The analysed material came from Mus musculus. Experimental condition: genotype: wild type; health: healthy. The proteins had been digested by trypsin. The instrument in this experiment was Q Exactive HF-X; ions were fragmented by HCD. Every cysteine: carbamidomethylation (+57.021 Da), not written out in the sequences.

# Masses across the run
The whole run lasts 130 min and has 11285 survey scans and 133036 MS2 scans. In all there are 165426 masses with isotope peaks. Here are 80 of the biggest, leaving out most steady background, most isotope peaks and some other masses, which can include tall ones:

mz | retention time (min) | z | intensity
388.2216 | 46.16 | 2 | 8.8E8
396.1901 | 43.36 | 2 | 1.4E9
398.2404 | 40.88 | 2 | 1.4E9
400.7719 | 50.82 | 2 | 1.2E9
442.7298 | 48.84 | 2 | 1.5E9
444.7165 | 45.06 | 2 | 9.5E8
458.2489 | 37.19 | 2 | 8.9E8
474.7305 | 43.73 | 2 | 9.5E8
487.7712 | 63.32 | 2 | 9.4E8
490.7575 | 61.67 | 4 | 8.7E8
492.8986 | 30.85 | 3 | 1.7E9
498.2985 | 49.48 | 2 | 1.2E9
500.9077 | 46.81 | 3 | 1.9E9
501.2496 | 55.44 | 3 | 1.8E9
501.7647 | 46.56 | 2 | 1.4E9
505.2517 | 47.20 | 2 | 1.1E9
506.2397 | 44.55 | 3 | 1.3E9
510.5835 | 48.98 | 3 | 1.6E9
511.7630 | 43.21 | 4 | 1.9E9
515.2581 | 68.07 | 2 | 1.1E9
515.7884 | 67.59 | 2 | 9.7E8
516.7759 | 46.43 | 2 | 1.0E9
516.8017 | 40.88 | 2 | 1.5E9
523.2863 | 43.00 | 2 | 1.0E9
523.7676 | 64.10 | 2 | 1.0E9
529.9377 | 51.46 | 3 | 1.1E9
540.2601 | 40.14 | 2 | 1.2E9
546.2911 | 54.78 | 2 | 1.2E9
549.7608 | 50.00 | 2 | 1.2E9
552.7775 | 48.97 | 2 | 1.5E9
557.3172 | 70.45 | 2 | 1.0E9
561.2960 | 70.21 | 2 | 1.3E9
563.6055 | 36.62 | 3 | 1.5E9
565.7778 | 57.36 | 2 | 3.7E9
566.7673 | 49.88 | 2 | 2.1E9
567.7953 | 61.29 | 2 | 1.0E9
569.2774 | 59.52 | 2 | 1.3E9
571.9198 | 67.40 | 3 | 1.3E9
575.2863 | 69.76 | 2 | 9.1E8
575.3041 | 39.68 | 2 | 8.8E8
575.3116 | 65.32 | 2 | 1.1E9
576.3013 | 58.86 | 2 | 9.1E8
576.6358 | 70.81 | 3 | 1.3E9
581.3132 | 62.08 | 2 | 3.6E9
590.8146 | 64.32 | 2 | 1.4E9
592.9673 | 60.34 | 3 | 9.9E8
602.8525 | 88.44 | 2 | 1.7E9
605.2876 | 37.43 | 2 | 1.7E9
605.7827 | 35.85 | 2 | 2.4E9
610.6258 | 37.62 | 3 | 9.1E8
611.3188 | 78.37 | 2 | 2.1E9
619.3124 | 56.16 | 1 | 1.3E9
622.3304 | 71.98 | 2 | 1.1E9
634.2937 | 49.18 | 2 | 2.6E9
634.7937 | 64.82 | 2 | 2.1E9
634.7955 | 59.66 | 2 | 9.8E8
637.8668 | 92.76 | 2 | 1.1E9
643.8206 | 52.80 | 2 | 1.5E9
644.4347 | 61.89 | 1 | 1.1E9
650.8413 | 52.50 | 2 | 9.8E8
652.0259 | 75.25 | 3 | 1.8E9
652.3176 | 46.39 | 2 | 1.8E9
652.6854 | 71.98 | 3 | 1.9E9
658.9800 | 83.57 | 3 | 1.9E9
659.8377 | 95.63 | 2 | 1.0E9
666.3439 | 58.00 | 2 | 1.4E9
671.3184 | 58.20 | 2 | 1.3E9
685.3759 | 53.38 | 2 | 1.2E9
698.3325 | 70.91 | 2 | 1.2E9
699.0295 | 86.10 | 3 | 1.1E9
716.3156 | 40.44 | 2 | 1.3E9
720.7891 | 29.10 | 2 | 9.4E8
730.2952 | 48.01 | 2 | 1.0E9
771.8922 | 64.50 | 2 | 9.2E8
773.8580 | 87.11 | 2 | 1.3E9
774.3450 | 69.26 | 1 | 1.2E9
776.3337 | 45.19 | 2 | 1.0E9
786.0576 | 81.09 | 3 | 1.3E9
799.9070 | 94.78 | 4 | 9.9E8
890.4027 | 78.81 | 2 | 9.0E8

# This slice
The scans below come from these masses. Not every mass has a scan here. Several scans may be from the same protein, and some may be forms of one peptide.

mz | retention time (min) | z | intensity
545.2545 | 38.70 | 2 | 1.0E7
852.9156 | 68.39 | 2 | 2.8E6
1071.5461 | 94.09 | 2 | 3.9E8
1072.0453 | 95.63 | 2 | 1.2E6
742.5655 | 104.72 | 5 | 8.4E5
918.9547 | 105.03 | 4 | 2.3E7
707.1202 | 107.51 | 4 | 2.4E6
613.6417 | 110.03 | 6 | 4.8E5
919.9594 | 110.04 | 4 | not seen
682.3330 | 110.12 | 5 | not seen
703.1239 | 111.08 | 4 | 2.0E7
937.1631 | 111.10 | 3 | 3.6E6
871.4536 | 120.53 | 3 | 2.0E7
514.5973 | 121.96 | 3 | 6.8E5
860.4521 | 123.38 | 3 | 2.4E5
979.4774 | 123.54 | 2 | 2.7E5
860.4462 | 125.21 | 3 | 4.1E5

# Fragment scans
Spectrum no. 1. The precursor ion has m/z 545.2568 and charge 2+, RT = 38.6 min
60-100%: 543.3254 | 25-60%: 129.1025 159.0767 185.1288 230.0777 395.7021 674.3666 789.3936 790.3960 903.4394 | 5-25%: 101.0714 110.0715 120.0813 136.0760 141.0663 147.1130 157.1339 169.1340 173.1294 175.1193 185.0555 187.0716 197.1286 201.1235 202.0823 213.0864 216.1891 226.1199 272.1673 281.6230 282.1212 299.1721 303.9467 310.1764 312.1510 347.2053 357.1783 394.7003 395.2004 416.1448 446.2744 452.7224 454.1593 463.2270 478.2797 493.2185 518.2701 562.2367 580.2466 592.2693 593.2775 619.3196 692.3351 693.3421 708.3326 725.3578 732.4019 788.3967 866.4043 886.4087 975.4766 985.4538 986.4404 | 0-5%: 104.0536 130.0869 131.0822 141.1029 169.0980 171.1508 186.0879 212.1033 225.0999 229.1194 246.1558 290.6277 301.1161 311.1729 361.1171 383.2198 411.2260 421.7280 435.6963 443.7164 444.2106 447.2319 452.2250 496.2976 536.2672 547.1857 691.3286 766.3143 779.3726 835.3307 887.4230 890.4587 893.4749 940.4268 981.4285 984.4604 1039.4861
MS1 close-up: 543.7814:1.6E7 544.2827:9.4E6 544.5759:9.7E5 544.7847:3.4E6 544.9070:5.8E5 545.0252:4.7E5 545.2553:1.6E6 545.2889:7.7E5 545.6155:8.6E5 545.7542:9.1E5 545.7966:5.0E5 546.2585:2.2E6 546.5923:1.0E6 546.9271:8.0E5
Ion assignments: 175.1193 y1, 246.1558 y2, 347.2053 y3, 446.2744 y4, 543.3254 y5, 272.1673 y5(2+), 674.3666 y6, 789.3936 y7, 395.2004 y7(2+), 903.4394 y8, 452.2250 y8(2+), 187.0716 b2, 301.1161 b3, 416.1448 b4, 547.1857 b5, 886.4087 y8-NH3, 443.7164 y8-NH3(2+), 159.0767 a2, 361.1171 internal NN[+0.9840]M, 104.0536 imm M
ID: DANN[+0.9840]MPVTAR, 99%

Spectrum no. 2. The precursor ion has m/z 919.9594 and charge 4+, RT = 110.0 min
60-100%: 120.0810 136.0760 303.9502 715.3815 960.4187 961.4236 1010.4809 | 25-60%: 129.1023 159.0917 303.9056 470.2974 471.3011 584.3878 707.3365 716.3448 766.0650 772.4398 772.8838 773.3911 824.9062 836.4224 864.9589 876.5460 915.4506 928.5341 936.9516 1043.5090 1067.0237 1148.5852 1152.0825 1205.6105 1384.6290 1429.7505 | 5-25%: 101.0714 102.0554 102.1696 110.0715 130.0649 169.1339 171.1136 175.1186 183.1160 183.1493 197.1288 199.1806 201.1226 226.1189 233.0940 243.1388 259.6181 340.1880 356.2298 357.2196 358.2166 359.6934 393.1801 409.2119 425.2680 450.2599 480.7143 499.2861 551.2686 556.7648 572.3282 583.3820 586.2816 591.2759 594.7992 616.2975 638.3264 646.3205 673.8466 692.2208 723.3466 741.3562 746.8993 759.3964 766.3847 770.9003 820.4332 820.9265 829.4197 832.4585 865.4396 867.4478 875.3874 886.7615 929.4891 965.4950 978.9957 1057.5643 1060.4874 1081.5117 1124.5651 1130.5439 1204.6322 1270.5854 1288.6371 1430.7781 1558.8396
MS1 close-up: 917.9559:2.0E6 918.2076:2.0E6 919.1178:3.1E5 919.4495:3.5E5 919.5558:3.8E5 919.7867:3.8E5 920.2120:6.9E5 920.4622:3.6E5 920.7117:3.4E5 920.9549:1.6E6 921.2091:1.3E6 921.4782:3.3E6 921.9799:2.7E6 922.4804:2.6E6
Ion assignments: 175.1186 y1, 824.9062 y14(2+), 936.9516 y16(2+), 1010.4809 y17(2+), 1067.0237 y18(2+), 1152.0825 y20(2+), 1288.6371 y22(2+), 929.4891 b7, 551.2686 b9(2+), 594.7992 b10(2+), 716.3448 b12(2+), 772.8838 b13(2+), 829.4197 b14(2+), 586.2816 b10-NH3(2+), 707.3365 b12-H2O(2+), 820.4332 b14-H2O(2+), 820.9265 b14-NH3(2+), 915.4506 prec-H2O(4+), 102.0554 imm E, 110.0715 imm H, 120.0810 imm F, 159.0917 imm W, 773.3911 b13(2+) isotope
ID: IRFHDFLGDSWGILFSHPRDFTPVCTTELGR, 90%
Another precursor seems to contribute: GM[+15.9949]NALHVLEMSANPLENNGIEPGAFEGVTVFHIR [z=4] - 572.3282 y4, 772.4398 y6, 928.5341 y8, 1270.5854 b12, 1384.6290 b13, 1429.7505 y13

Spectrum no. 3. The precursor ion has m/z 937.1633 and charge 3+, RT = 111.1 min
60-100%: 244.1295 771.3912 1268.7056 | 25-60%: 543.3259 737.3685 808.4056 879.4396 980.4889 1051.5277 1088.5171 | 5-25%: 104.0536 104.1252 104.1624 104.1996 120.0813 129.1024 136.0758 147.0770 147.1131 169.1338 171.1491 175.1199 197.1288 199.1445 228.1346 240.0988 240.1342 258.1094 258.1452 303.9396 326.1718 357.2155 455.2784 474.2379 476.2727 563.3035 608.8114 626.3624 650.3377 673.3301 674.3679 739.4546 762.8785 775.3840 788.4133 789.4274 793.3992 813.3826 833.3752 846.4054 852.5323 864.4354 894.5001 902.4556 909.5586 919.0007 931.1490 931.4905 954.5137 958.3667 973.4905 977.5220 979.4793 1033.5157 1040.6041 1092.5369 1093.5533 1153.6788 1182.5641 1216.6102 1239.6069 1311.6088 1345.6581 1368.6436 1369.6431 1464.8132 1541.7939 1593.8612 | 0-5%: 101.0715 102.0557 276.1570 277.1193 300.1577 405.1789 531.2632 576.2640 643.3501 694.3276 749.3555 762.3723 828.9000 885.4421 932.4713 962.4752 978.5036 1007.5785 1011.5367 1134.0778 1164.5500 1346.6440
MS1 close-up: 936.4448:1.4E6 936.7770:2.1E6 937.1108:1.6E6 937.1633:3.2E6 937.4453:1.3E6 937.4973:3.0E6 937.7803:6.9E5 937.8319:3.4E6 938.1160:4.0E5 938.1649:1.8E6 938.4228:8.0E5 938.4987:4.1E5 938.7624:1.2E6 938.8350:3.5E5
Compared with scan 1, this peptide measures about 1719.97 Da heavier. Recurring here: that scan's y1, y5 and y6.
Ion assignments: 175.1199 y1, 543.3259 y5, 674.3679 y6, 788.4133 y7, 902.4556 y8, 973.4905 y9, 1088.5171 y10, 1216.6102 y11, 608.8114 y11(2+), 1345.6581 y12, 673.3301 y12(2+), 1541.7939 y14, 771.3912 y14(2+), 828.9000 y15(2+), 885.4421 y16(2+), 979.4793 y18(2+), 626.3624 b6, 739.4546 b7, 852.5323 b8, 909.5586 b9, 455.2784 b9(2+), 1040.6041 b10, 1153.6788 b11, 1268.7056 b12, 1464.8132 b14, 1593.8612 b15, 919.0007 b17(2+), 954.5137 b18(2+), 1011.5367 b19(2+), 1134.0778 b21(2+), 762.8785 y14-NH3(2+), 931.1490 prec-H2O(3+), 931.4905 prec-NH3(3+), 169.1338 internal PV-CO, 197.1288 internal PV, 244.1295 internal KD, 300.1577 internal DLA, 326.1718 internal LDP, 357.2155 internal VEK, 102.0557 imm E, 104.0536 imm M
ID: GRDLAILLGMLDPVEKDANNMPVTAR, 99%
Another precursor seems to contribute: EKLCYVALDFEQEMATAASSSSLEK [z=3] - 147.1131 y1, 258.1452 b2, 276.1570 y2, 476.2727 y4, 531.2632 b4, 563.3035 y5, 650.3377 y6, 694.3276 b5, 737.3685 y7, 808.4056 y8, 864.4354 b7, 879.4396 y9, 980.4889 y10, 1051.5277 y11, 1092.5369 b9, 1182.5641 y12, 1239.6069 b10, 1311.6088 y13

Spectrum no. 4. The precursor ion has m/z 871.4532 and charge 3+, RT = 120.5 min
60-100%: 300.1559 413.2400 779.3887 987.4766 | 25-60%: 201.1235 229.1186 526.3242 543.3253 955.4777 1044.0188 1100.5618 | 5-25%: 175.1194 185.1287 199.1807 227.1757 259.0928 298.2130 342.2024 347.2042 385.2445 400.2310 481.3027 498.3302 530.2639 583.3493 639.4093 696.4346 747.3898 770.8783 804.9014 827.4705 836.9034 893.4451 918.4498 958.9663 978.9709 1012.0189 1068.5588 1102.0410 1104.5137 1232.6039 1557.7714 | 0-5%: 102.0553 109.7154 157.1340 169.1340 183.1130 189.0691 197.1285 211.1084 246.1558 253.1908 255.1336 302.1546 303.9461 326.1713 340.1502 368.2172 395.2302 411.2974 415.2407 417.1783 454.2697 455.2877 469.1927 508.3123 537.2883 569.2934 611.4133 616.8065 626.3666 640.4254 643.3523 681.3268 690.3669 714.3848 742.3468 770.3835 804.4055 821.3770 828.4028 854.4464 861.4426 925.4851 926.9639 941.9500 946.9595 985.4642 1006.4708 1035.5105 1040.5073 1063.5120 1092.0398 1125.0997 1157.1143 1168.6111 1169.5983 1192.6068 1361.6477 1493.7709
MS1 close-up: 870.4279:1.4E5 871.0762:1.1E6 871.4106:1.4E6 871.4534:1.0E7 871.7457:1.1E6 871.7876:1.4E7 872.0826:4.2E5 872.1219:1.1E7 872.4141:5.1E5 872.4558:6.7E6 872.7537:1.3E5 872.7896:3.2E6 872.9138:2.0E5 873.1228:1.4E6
Relative to scan 3, the neutral mass is about 197.13 Da lighter. The peaks in common include scan 3's y1 and y5. Shifted by that mass, divided by the ion's charge: scan 3's b21(2+) to 1035.5105 (b19(2+) here).
Ion assignments: 175.1194 y1, 246.1558 y2, 347.2042 y3, 543.3253 y5, 690.3669 y6, 804.4055 y7, 918.4498 y8, 1104.5137 y10, 1232.6039 y11, 616.8065 y11(2+), 1361.6477 y12, 681.3268 y12(2+), 1557.7714 y14, 779.3887 y14(2+), 836.9034 y15(2+), 893.4451 y16(2+), 958.9663 y17(2+), 987.4766 y18(2+), 1044.0188 y19(2+), 1100.5618 y20(2+), 229.1186 b2, 300.1559 b3, 413.2400 b4, 526.3242 b5, 639.4093 b6, 696.4346 b7, 827.4705 b8, 1035.5105 b19(2+), 626.3666 y6-CH4SO, 854.4464 y8-CH4SO, 925.4851 y9-CH4SO, 1040.5073 y10-CH4SO, 1168.6111 y11-CH4SO, 1493.7709 y14-CH4SO, 747.3898 y14-CH4SO(2+), 770.3835 y14-H2O(2+), 770.8783 y14-NH3(2+), 804.9014 y15-CH4SO(2+), 861.4426 y16-CH4SO(2+), 926.9639 y17-CH4SO(2+), 955.4777 y18-CH4SO(2+), 978.9709 y18-NH3(2+), 1012.0189 y19-CH4SO(2+), 1068.5588 y20-CH4SO(2+), 1092.0398 y20-NH3(2+), 211.1084 b2-H2O, 395.2302 b4-H2O, 508.3123 b5-H2O, 201.1235 a2, 385.2445 a4, 498.3302 a5, 611.4133 a6, 157.1340 internal LA-CO, 169.1340 internal PV-CO, 185.1287 internal LA, 189.0691 internal GM, 197.1285 internal PV, 199.1807 internal IL-CO, 227.1757 internal IL, 298.2130 internal LAI, 302.1546 internal LGM, 326.1713 internal LDP, 411.2974 internal LAIL, 415.2407 internal LLGM, 417.1783 internal GMLD, 454.2697 internal PVEK, 569.2934 internal PVEKD, 102.0553 imm E
ID: DLAILLGMLDPVEKDANNM[+15.9949]PVTAR, 99%

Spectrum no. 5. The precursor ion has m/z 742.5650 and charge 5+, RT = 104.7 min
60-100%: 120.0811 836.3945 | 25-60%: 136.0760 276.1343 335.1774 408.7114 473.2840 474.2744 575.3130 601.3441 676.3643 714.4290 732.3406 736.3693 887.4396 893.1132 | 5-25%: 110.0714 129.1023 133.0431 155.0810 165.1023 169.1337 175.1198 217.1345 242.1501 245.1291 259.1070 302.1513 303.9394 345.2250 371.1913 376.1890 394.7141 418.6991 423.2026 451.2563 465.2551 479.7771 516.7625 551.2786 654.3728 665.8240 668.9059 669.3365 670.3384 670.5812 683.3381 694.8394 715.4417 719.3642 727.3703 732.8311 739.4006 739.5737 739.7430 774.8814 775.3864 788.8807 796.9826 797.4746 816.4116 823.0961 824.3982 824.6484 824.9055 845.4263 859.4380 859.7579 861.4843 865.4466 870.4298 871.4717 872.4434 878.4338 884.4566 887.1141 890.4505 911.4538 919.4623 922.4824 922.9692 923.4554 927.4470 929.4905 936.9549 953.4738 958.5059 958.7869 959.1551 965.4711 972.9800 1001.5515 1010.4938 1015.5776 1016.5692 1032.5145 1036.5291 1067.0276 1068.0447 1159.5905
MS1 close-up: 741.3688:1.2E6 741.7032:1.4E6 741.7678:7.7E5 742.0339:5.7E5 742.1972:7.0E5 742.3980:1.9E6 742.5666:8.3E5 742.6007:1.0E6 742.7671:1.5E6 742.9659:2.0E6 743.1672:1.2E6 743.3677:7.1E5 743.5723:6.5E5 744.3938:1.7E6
Against scan 2, this peptide measures about 31.98 Da heavier. Shared peaks include scan 2's b7, b9(2+), y1, y14(2+), y16(2+), y17(2+) and y18(2+). Shifted by that mass, divided by the ion's charge: scan 2's b12(2+) to 732.3406, b13(2+) to 788.8807, b14(2+) to 845.4263.
Ion assignments: 175.1198 y1, 345.2250 y3, 474.2744 y4, 575.3130 y5, 676.3643 y6, 836.3945 y7, 418.6991 y7(2+), 1032.5145 y9, 516.7625 y9(2+), 824.9055 y14(2+), 936.9549 y16(2+), 1010.4938 y17(2+), 1067.0276 y18(2+), 927.4470 y24(3+), 669.3365 b5, 335.1774 b5(2+), 816.4116 b6, 408.7114 b6(2+), 929.4905 b7, 465.2551 b7(2+), 551.2786 b9(2+), 732.3406 b12(2+), 788.8807 b13(2+), 845.4263 b14(2+), 893.1132 b22(3+), 953.4738 b16-H2O(2+), 376.1890 internal DFL, 110.0714 imm H, 120.0811 imm F, 133.0431 imm C(cam)
ID: IRFHDFLGDSW[+31.9898]GILFSHPRDFTPVCTTELGR, 85%; something unlisted, 15%

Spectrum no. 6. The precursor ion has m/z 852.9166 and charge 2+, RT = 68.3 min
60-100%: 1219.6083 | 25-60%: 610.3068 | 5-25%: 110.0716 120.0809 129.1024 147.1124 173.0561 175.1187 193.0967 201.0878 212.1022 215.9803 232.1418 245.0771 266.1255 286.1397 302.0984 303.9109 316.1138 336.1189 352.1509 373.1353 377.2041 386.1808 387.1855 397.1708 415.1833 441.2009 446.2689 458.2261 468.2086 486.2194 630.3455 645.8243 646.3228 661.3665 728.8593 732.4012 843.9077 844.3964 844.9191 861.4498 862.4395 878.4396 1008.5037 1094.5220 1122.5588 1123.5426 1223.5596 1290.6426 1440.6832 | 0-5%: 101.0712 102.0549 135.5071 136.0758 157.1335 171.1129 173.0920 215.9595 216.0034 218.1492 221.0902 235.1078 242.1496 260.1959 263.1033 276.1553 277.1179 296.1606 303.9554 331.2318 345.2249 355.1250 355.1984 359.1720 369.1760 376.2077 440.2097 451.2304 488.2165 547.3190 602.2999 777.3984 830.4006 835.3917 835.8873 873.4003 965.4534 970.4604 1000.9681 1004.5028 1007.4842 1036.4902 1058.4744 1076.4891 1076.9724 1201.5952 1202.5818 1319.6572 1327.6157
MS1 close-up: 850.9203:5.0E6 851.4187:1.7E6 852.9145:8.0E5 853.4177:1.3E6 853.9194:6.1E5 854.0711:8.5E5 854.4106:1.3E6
Ion assignments: 175.1187 y1, 232.1418 y2, 345.2249 y3, 446.2689 y4, 547.3190 y5, 661.3665 y6, 732.4012 y7, 861.4498 y8, 1008.5037 y9, 1122.5588 y10, 1219.6083 y11, 610.3068 y11(2+), 1290.6426 y12, 645.8243 y12(2+), 171.1129 b2, 286.1397 b3, 415.1833 b4, 486.2194 b5, 1201.5952 y11-H2O, 1202.5818 y11-NH3, 397.1708 b4-H2O, 468.2086 b5-H2O, 387.1855 a4, 458.2261 a5, 843.9077 prec-H2O(2+), 173.0561 internal GD, 173.0920 internal EA-CO, 201.0878 internal EA, 212.1022 internal PN, 245.0771 internal DE, 277.1179 internal FE, 302.0984 internal GDE, 316.1138 internal DEA, 359.1720 internal PNF, 373.1353 internal GDEA, 488.2165 internal PNFE, 102.0549 imm E, 120.0809 imm F, 646.3228 y12(2+) isotope
ID: LGDEAPNFEANTTIGR, 99%

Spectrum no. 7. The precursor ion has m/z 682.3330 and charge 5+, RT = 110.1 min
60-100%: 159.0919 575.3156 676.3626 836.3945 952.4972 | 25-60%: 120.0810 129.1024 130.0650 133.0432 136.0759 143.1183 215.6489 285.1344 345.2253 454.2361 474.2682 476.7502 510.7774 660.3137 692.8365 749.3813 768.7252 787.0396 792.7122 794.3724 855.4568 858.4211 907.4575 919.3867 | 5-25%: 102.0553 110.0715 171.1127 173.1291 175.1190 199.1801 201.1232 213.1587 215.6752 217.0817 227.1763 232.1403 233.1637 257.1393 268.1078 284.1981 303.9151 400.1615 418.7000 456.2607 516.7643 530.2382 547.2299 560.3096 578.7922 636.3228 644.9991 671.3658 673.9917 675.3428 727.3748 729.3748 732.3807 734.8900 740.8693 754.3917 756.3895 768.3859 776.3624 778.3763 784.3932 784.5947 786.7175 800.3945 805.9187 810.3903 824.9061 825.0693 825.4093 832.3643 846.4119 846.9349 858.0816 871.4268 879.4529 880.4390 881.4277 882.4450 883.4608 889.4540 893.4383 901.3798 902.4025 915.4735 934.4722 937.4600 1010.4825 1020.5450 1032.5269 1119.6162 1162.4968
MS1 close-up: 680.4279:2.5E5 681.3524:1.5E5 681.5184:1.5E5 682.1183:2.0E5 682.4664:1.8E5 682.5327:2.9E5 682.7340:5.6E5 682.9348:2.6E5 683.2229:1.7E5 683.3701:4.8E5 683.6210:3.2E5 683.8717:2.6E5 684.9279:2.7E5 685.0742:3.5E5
Compared with scan 2, this peptide measures about 269.18 Da lighter. The peaks in common include scan 2's y1, y14(2+) and y17(2+). Moved by the same mass: scan 2's b7 to 660.3137 (b5 here).
Ion assignments: 175.1190 y1, 232.1403 y2, 345.2253 y3, 474.2682 y4, 575.3156 y5, 676.3626 y6, 836.3945 y7, 418.7000 y7(2+), 1032.5269 y9, 516.7643 y9(2+), 824.9061 y14(2+), 893.4383 y15(2+), 1010.4825 y17(2+), 673.9917 y17(3+), 749.3813 y19(3+), 768.3859 y20(3+), 285.1344 b2, 400.1615 b3, 547.2299 b4, 660.3137 b5, 832.3643 b7, 919.3867 b8, 1162.4968 b10, 792.7122 b20(3+), 825.0693 b21(3+), 858.0816 b22(3+), 456.2607 y4-H2O, 901.3798 b8-H2O, 257.1393 a2, 143.1183 internal LG-CO, 171.1127 internal LG, 199.1801 internal IL-CO, 227.1763 internal IL, 284.1981 internal GIL, 102.0553 imm E, 110.0715 imm H, 120.0810 imm F, 133.0432 imm C(cam), 159.0919 imm W, 768.7252 y20(3+) isotope, 825.4093 b21(3+) isotope, 858.4211 b22(3+) isotope
ID: FHDFLGDSWGILFSHPRDFTPVCTTELGR, 99%

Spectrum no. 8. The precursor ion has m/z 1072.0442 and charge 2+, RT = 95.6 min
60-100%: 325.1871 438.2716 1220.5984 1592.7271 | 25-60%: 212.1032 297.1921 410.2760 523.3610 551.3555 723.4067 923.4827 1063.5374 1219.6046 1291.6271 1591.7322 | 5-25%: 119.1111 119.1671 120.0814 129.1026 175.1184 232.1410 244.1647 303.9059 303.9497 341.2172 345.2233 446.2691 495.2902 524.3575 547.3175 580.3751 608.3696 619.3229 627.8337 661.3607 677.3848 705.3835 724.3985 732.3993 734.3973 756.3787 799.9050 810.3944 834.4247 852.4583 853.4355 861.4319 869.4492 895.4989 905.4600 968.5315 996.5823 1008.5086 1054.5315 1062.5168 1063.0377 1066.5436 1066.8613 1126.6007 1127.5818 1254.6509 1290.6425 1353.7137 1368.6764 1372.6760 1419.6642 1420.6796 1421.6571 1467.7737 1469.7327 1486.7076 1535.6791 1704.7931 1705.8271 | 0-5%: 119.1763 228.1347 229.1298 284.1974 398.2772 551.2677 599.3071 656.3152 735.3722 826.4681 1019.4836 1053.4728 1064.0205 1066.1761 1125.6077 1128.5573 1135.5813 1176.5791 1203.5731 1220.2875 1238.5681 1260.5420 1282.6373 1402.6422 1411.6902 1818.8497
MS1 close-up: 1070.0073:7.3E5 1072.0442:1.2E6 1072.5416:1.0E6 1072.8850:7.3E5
Compared with scan 6, this peptide measures about 438.26 Da heavier. Recurring here: scan 6's y2, y3, y4, y5, y6, y7, y8 and y9.
Ion assignments: 175.1184 y1, 232.1410 y2, 345.2233 y3, 446.2691 y4, 547.3175 y5, 661.3607 y6, 732.3993 y7, 861.4319 y8, 1008.5086 y9, 1220.5984 y11, 1291.6271 y12, 1420.6796 y13, 1535.6791 y14, 1592.7271 y15, 1705.8271 y16, 212.1032 b3, 325.1871 b4, 438.2716 b5, 551.3555 b6, 608.3696 b7, 723.4067 b8, 852.4583 b9, 923.4827 b10, 1135.5813 b12, 1282.6373 b13, 1411.6902 b14, 1203.5731 y11-NH3, 1402.6422 y13-H2O, 705.3835 b8-H2O, 834.4247 b9-H2O, 905.4600 b10-H2O, 297.1921 a4, 410.2760 a5, 523.3610 a6, 1063.0377 prec-H2O(2+), 1063.5374 prec-NH3(2+), 228.1347 internal GGL, 284.1974 internal GLL, 341.2172 internal GGLL, 120.0814 imm F
ID: PGGLLLGDEAPN[+0.9840]FEANTTIGR, 95%

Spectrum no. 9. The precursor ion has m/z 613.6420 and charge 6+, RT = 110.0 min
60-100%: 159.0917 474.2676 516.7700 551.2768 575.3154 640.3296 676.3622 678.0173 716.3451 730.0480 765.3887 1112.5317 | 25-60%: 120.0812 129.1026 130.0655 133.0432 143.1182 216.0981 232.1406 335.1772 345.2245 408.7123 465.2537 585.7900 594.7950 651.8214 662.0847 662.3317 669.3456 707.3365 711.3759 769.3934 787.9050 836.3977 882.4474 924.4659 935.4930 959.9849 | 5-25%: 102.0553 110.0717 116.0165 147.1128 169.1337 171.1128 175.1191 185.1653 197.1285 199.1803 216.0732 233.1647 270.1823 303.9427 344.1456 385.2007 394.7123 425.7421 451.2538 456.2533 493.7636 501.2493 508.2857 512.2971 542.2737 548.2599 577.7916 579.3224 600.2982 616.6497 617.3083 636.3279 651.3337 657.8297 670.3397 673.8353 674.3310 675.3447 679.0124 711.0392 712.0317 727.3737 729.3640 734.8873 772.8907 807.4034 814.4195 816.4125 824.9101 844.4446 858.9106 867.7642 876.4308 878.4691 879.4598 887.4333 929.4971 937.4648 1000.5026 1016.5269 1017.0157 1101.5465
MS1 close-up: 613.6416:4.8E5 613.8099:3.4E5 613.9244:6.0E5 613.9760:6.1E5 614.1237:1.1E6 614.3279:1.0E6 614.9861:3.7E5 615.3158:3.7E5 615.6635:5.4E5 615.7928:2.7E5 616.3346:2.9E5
The same neutral mass as scan 2, at another charge and at about the same time. Recurring here: scan 2's b7, b9(2+), b10(2+), b12(2+), b13(2+), y1 and y14(2+).
Ion assignments: 175.1191 y1, 232.1406 y2, 345.2245 y3, 474.2676 y4, 575.3154 y5, 676.3622 y6, 836.3977 y7, 824.9101 y14(2+), 669.3456 b5, 335.1772 b5(2+), 816.4125 b6, 408.7123 b6(2+), 929.4971 b7, 465.2537 b7(2+), 493.7636 b8(2+), 1101.5465 b9, 551.2768 b9(2+), 594.7950 b10(2+), 716.3451 b12(2+), 772.8907 b13(2+), 882.4474 b22(3+), 456.2533 y4-H2O, 651.3337 b5-H2O, 542.2737 b9-H2O(2+), 585.7900 b10-H2O(2+), 707.3365 b12-H2O(2+), 937.4648 b16-H2O(2+), 143.1182 internal LG-CO, 169.1337 internal PV-CO, 171.1128 internal LG, 197.1285 internal PV, 617.3083 internal PRDFT, 102.0553 imm E, 110.0717 imm H, 120.0812 imm F, 133.0432 imm C(cam), 159.0917 imm W
ID: IRFHDFLGDSWGILFSHPRDFTPVCTTELGR, 99%

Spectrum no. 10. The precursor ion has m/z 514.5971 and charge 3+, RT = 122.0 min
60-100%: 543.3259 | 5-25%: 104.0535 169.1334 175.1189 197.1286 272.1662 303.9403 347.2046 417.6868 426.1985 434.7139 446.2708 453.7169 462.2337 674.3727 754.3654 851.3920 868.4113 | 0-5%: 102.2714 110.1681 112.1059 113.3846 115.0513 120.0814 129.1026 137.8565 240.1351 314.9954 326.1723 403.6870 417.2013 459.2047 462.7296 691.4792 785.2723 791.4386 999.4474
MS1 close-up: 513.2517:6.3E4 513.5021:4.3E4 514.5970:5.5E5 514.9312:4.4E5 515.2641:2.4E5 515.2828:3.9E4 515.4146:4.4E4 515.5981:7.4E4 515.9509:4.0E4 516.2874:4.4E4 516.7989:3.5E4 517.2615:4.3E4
Compared with scan 3, the neutral mass is about 1267.70 Da lighter. Recurring here: scan 3's y1, y5 and y6.
Ion assignments: 175.1189 y1, 347.2046 y3, 446.2708 y4, 543.3259 y5, 272.1662 y5(2+), 674.3727 y6, 197.1286 b2, 326.1723 b3, 754.3654 b7, 868.4113 b8, 434.7139 b8(2+), 999.4474 b9, 851.3920 b8-NH3, 426.1985 b8-NH3(2+), 169.1334 a2, 104.0535 imm M
ID: PVEKDANNMPVTAR, 99%

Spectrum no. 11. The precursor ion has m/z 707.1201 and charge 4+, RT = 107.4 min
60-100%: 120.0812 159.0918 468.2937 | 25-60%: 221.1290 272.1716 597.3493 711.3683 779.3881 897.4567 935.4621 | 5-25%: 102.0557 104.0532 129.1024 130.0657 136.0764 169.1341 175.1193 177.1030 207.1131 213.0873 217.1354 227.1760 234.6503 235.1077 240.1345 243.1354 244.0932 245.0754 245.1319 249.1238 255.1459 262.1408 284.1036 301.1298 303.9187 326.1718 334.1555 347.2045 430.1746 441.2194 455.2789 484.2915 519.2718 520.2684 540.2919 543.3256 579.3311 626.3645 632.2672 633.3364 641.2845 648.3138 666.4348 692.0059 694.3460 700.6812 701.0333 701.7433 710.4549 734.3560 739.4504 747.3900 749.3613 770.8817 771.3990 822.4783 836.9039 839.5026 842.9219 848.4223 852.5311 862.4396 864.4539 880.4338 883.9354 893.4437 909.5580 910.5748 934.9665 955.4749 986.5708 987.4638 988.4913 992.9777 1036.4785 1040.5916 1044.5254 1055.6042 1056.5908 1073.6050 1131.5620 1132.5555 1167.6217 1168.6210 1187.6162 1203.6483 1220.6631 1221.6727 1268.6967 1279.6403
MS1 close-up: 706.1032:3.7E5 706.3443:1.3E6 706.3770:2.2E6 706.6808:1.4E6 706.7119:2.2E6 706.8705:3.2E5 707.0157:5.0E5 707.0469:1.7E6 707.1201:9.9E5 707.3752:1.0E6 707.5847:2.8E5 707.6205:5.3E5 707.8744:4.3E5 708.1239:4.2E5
Relative to scan 3, the neutral mass is about 15.98 Da heavier. Recurring here: scan 3's b7, b8, b9, b9(2+), b10, b12, y1 and y5. Shifted by that mass, divided by the ion's charge: scan 3's y14(2+) to 779.3881, y15(2+) to 836.9039, y16(2+) to 893.4437.
Ion assignments: 175.1193 y1, 347.2045 y3, 543.3256 y5, 779.3881 y14(2+), 836.9039 y15(2+), 893.4437 y16(2+), 626.3645 b6, 739.4504 b7, 852.5311 b8, 909.5580 b9, 455.2789 b9(2+), 1040.5916 b10, 1268.6967 b12, 747.3900 y14-CH4SO(2+), 770.8817 y14-NH3(2+), 102.0557 imm E, 104.0532 imm M
ID: GRDLAILLGMLDPVEKDANNM[+15.9949]PVTAR, 90%

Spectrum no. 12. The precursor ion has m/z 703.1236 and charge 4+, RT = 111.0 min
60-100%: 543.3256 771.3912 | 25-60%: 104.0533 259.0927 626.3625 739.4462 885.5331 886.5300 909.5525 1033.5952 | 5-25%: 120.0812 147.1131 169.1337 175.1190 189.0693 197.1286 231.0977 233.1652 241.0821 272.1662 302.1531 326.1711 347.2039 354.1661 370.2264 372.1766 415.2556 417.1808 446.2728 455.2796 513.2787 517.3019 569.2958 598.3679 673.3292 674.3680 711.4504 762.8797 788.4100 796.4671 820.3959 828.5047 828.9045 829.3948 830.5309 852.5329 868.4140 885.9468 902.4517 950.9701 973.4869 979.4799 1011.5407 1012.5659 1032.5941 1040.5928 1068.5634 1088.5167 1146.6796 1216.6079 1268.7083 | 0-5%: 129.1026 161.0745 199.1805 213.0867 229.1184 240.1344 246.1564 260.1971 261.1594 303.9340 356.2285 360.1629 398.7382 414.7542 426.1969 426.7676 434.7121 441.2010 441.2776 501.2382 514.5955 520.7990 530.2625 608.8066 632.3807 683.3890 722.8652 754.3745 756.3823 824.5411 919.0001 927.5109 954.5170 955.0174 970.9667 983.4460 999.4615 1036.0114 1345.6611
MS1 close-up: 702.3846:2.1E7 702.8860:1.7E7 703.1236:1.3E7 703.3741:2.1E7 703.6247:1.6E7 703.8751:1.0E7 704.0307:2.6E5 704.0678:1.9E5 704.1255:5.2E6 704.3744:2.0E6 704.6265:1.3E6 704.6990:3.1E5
The same neutral mass as scan 3, in a different charge state and at about the same time. Shared peaks include scan 3's y10, y11, y11(2+), y12, y12(2+), y14(2+), y15(2+) and y18(2+).
Ion assignments: 175.1190 y1, 246.1564 y2, 347.2039 y3, 446.2728 y4, 543.3256 y5, 272.1662 y5(2+), 674.3680 y6, 788.4100 y7, 902.4517 y8, 973.4869 y9, 1088.5167 y10, 1216.6079 y11, 608.8066 y11(2+), 1345.6611 y12, 673.3292 y12(2+), 722.8652 y13(2+), 771.3912 y14(2+), 514.5955 y14(3+), 828.9045 y15(2+), 950.9701 y17(2+), 979.4799 y18(2+), 1036.0114 y19(2+), 513.2787 b5, 626.3625 b6, 739.4462 b7, 370.2264 b7(2+), 852.5329 b8, 426.7676 b8(2+), 909.5525 b9, 455.2796 b9(2+), 1040.5928 b10, 520.7990 b10(2+), 1268.7083 b12, 683.3890 b13(2+), 919.0001 b17(2+), 954.5170 b18(2+), 1011.5407 b19(2+), 1068.5634 b20(2+), 756.3823 b21(3+), 762.8797 y14-NH3(2+), 820.3959 y15-NH3(2+), 970.9667 y18-NH3(2+), 598.3679 a6, 711.4504 a7, 824.5411 a8, 161.0745 internal GM-CO, 169.1337 internal PV-CO, 189.0693 internal GM, 197.1286 internal PV, 213.0867 internal DP, 229.1184 internal DL, 302.1531 internal LGM, 326.1711 internal LDP, 417.1808 internal GMLD, 441.2010 internal DPVE, 569.2958 internal PVEKD, 104.0533 imm M, 955.0174 b18(2+) isotope
ID: GRDLAILLGMLDPVEKDANNMPVTAR, 99%
Another precursor seems to contribute: EEIFGPVMQILK [z=2] - 147.1131 y1, 259.0927 b2, 260.1971 y2, 372.1766 b3, 632.3807 y5, 828.5047 y7, 1032.5941 y9

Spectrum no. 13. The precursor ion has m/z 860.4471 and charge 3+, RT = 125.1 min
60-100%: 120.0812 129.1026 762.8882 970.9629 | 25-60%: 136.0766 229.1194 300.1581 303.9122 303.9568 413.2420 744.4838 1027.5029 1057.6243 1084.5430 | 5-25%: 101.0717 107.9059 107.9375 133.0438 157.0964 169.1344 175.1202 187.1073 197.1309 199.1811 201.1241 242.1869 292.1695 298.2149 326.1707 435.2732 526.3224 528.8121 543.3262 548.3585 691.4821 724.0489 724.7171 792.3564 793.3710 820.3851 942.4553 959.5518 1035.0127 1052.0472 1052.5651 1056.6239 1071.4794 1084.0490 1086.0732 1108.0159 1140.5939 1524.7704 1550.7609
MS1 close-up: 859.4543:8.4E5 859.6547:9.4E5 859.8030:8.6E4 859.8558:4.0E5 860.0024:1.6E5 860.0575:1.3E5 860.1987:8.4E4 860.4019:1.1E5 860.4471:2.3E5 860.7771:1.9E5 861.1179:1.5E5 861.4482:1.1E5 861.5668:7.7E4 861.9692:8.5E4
Ion assignments: 175.1202 y1, 543.3262 y5, 1071.4794 y10, 1524.7704 y14, 762.8882 y14(2+), 820.3851 y15(2+), 942.4553 y17(2+), 970.9629 y18(2+), 1027.5029 y19(2+), 1084.0490 y20(2+), 1140.5939 y21(2+), 229.1194 b2, 300.1581 b3, 413.2420 b4, 526.3224 b5, 201.1241 a2, 298.2149 internal LAI, 326.1707 internal LDP, 1084.5430 y20(2+) isotope
ID: DLAILLGMLDPVEKDAN[-17.0265]NMPVTAR, 20%; DLAILLGMLDPVEKDANN[-17.0265]MPVTAR, 20%; something unlisted, 60%

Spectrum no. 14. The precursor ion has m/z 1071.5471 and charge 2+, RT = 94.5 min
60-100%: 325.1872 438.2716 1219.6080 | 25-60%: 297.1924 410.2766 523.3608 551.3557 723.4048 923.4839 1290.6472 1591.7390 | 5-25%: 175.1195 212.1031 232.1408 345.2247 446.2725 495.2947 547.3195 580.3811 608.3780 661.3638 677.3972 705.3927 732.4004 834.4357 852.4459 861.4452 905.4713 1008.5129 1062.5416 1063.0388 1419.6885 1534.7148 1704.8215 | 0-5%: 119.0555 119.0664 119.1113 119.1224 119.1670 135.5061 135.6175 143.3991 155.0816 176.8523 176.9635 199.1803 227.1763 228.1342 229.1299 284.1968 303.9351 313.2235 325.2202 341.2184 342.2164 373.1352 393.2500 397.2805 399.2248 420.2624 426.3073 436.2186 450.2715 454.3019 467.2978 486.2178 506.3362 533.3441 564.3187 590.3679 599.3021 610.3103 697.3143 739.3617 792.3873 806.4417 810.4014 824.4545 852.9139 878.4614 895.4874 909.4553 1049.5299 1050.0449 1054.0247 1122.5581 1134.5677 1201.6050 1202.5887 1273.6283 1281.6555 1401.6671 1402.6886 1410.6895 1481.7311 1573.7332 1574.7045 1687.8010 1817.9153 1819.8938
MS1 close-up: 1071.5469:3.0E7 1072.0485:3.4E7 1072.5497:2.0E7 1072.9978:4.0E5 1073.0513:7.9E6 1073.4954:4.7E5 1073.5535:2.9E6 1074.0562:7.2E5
Against scan 8, the neutral mass is about 0.99 Da lighter. Shared peaks include that scan's y2, y3, y4, y5, y6, y7, y8 and y9. Shifted by that mass: scan 8's b13 to 1281.6555, b14 to 1410.6895, y11 to 1219.6080, y12 to 1290.6472, y13 to 1419.6885.
Ion assignments: 175.1195 y1, 232.1408 y2, 345.2247 y3, 446.2725 y4, 547.3195 y5, 661.3638 y6, 732.4004 y7, 861.4452 y8, 1008.5129 y9, 1122.5581 y10, 1219.6080 y11, 610.3103 y11(2+), 1290.6472 y12, 1419.6885 y13, 1534.7148 y14, 1591.7390 y15, 1704.8215 y16, 852.9139 y16(2+), 1817.9153 y17, 909.4553 y17(2+), 155.0816 b2, 212.1031 b3, 325.1872 b4, 438.2716 b5, 551.3557 b6, 608.3780 b7, 723.4048 b8, 852.4459 b9, 923.4839 b10, 1281.6555 b13, 1410.6895 b14, 1481.7311 b15, 1201.6050 y11-H2O, 1202.5887 y11-NH3, 1273.6283 y12-NH3, 1401.6671 y13-H2O, 1573.7332 y15-H2O, 1574.7045 y15-NH3, 1687.8010 y16-NH3, 420.2624 b5-H2O, 533.3441 b6-H2O, 590.3679 b7-H2O, 705.3927 b8-H2O, 834.4357 b9-H2O, 905.4713 b10-H2O, 297.1924 a4, 410.2766 a5, 523.3608 a6, 580.3811 a7, 824.4545 a9, 895.4874 a10, 1062.5416 prec-H2O(2+), 1063.0388 prec-NH3(2+), 199.1803 internal LL-CO, 227.1763 internal LL, 228.1342 internal GGL, 284.1968 internal GLL, 341.2184 internal GGLL, 373.1352 internal GDEA, 397.2805 internal GLLL, 399.2248 internal LLGD
ID: PGGLLLGDEAPNFEANTTIGR, 99%

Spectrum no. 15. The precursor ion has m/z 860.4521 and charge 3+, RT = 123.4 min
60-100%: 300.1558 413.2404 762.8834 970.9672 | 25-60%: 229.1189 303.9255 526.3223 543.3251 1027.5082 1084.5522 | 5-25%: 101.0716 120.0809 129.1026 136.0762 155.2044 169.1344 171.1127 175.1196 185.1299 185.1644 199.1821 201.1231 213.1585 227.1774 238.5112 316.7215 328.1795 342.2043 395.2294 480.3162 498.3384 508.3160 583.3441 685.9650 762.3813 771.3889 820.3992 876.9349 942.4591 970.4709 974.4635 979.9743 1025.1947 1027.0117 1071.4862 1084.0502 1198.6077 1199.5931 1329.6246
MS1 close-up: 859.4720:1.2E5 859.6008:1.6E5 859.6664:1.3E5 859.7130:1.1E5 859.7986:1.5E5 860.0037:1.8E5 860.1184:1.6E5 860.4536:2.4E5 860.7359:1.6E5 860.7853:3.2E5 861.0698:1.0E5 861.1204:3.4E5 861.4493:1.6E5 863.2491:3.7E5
Relative to scan 4, this peptide measures about 33.00 Da lighter. The peaks in common include that scan's b2, b3, b4, b5, y1 and y5. Moved by the same mass, divided by the ion's charge: scan 4's y7 to 771.3889, y10 to 1071.4862, y11 to 1199.5931, y14(2+) to 762.8834, y15(2+) to 820.3992.
Ion assignments: 175.1196 y1, 543.3251 y5, 771.3889 y7, 1071.4862 y10, 1199.5931 y11, 762.8834 y14(2+), 820.3992 y15(2+), 876.9349 y16(2+), 942.4591 y17(2+), 970.9672 y18(2+), 1027.5082 y19(2+), 1084.0502 y20(2+), 229.1189 b2, 300.1558 b3, 413.2404 b4, 526.3223 b5, 395.2294 b4-H2O, 508.3160 b5-H2O, 201.1231 a2, 171.1127 internal LG, 185.1299 internal LA, 199.1821 internal IL-CO, 227.1774 internal IL, 1084.5522 y20(2+) isotope
ID: DLAILLGMLDPVEKDANN[-17.0265]MPVTAR, 65%; DLAILLGMLDPVEKDAN[-17.0265]NMPVTAR, 5%; something unlisted, 30%

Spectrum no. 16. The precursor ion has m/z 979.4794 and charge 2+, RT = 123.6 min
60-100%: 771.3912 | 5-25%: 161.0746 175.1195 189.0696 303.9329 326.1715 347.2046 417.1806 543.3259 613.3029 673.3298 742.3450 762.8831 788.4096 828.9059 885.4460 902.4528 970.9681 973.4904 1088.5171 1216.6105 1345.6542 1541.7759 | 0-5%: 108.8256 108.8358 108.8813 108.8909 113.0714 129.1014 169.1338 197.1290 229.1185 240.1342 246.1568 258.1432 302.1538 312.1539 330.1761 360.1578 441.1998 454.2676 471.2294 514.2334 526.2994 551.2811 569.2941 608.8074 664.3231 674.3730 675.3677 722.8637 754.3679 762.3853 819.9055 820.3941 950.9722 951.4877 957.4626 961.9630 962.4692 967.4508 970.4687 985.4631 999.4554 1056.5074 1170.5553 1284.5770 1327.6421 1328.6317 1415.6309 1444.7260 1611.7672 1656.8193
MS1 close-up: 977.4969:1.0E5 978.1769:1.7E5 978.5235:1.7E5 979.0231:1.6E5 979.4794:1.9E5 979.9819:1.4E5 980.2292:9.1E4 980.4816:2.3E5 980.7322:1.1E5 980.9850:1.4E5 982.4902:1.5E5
Against scan 10, this peptide measures about 416.17 Da heavier. Recurring here: scan 10's y1, y3, y5 and y6. Moved by the same mass: scan 10's b2 to 613.3029 (b6 here), b3 to 742.3450 (b7 here), b7 to 1170.5553 (b11 here), b9 to 1415.6309 (b13 here).
Ion assignments: 175.1195 y1, 246.1568 y2, 347.2046 y3, 543.3259 y5, 674.3730 y6, 788.4096 y7, 902.4528 y8, 973.4904 y9, 1088.5171 y10, 1216.6105 y11, 608.8074 y11(2+), 1345.6542 y12, 673.3298 y12(2+), 1444.7260 y13, 722.8637 y13(2+), 1541.7759 y14, 771.3912 y14(2+), 828.9059 y15(2+), 885.4460 y16(2+), 950.9722 y17(2+), 189.0696 b2, 302.1538 b3, 417.1806 b4, 514.2334 b5, 613.3029 b6, 742.3450 b7, 985.4631 b9, 1056.5074 b10, 1170.5553 b11, 1415.6309 b13, 1611.7672 b15, 330.1761 y3-NH3, 526.2994 y5-NH3, 1327.6421 y12-H2O, 1328.6317 y12-NH3, 664.3231 y12-H2O(2+), 762.3853 y14-H2O(2+), 762.8831 y14-NH3(2+), 819.9055 y15-H2O(2+), 820.3941 y15-NH3(2+), 967.4508 b9-H2O, 161.0746 a2, 970.4687 prec-H2O(2+), 970.9681 prec-NH3(2+), 169.1338 internal PV-CO, 197.1290 internal PV, 229.1185 internal LD, 240.1342 internal EK-H2O, 258.1432 internal EK, 312.1539 internal DPV, 326.1715 internal LDP, 360.1578 internal MLD, 441.1998 internal DPVE, 454.2676 internal PVEK, 569.2941 internal PVEKD
ID: GMLDPVEKDANNMPVTAR, 99%

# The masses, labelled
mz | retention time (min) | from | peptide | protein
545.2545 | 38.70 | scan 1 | DANN[+0.9840]MPVTAR | a variant or close relative of Prdx6
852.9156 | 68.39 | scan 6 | LGDEAPNFEANTTIGR | Prdx6
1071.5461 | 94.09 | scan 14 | PGGLLLGDEAPNFEANTTIGR | Prdx6
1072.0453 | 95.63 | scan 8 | PGGLLLGDEAPN[+0.9840]FEANTTIGR | Prdx6
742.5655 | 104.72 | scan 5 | IRFHDFLGDSW[+31.9898]GILFSHPRDFTPVCTTELGR | Prdx6
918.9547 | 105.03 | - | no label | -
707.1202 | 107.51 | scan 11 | GRDLAILLGMLDPVEKDANNM[+15.9949]PVTAR | a variant or close relative of Prdx6
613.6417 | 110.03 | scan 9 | IRFHDFLGDSWGILFSHPRDFTPVCTTELGR | Prdx6
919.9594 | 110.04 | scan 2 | IRFHDFLGDSWGILFSHPRDFTPVCTTELGR | Prdx6
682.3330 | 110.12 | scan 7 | FHDFLGDSWGILFSHPRDFTPVCTTELGR | Prdx6
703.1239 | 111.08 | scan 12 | GRDLAILLGMLDPVEKDANNMPVTAR | a variant or close relative of Prdx6
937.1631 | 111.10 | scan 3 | GRDLAILLGMLDPVEKDANNMPVTAR | a variant or close relative of Prdx6
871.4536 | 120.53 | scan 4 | DLAILLGMLDPVEKDANNM[+15.9949]PVTAR | a variant or close relative of Prdx6
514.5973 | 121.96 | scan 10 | PVEKDANNMPVTAR | a variant or close relative of Prdx6
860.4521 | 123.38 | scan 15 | DLAILLGMLDPVEKDANN[-17.0265]MPVTAR (uncertain) | a variant or close relative of Prdx6, if the peptide is right
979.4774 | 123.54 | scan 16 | GMLDPVEKDANNMPVTAR | a variant or close relative of Prdx6
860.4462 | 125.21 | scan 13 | DLAILLGMLDPVEKDAN[-17.0265]NMPVTAR (only a guess) | a variant or close relative of Prdx6, if the peptide is right

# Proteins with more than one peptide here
- Scans 1, 2, 3, 4, 5, 6, 7, 8, 9, 10, 11, 12, 14 and 16: 9 peptides of Peroxiredoxin-6 (Prdx6, O08709) or of its close relatives. Scans 13 and 15 may belong here too.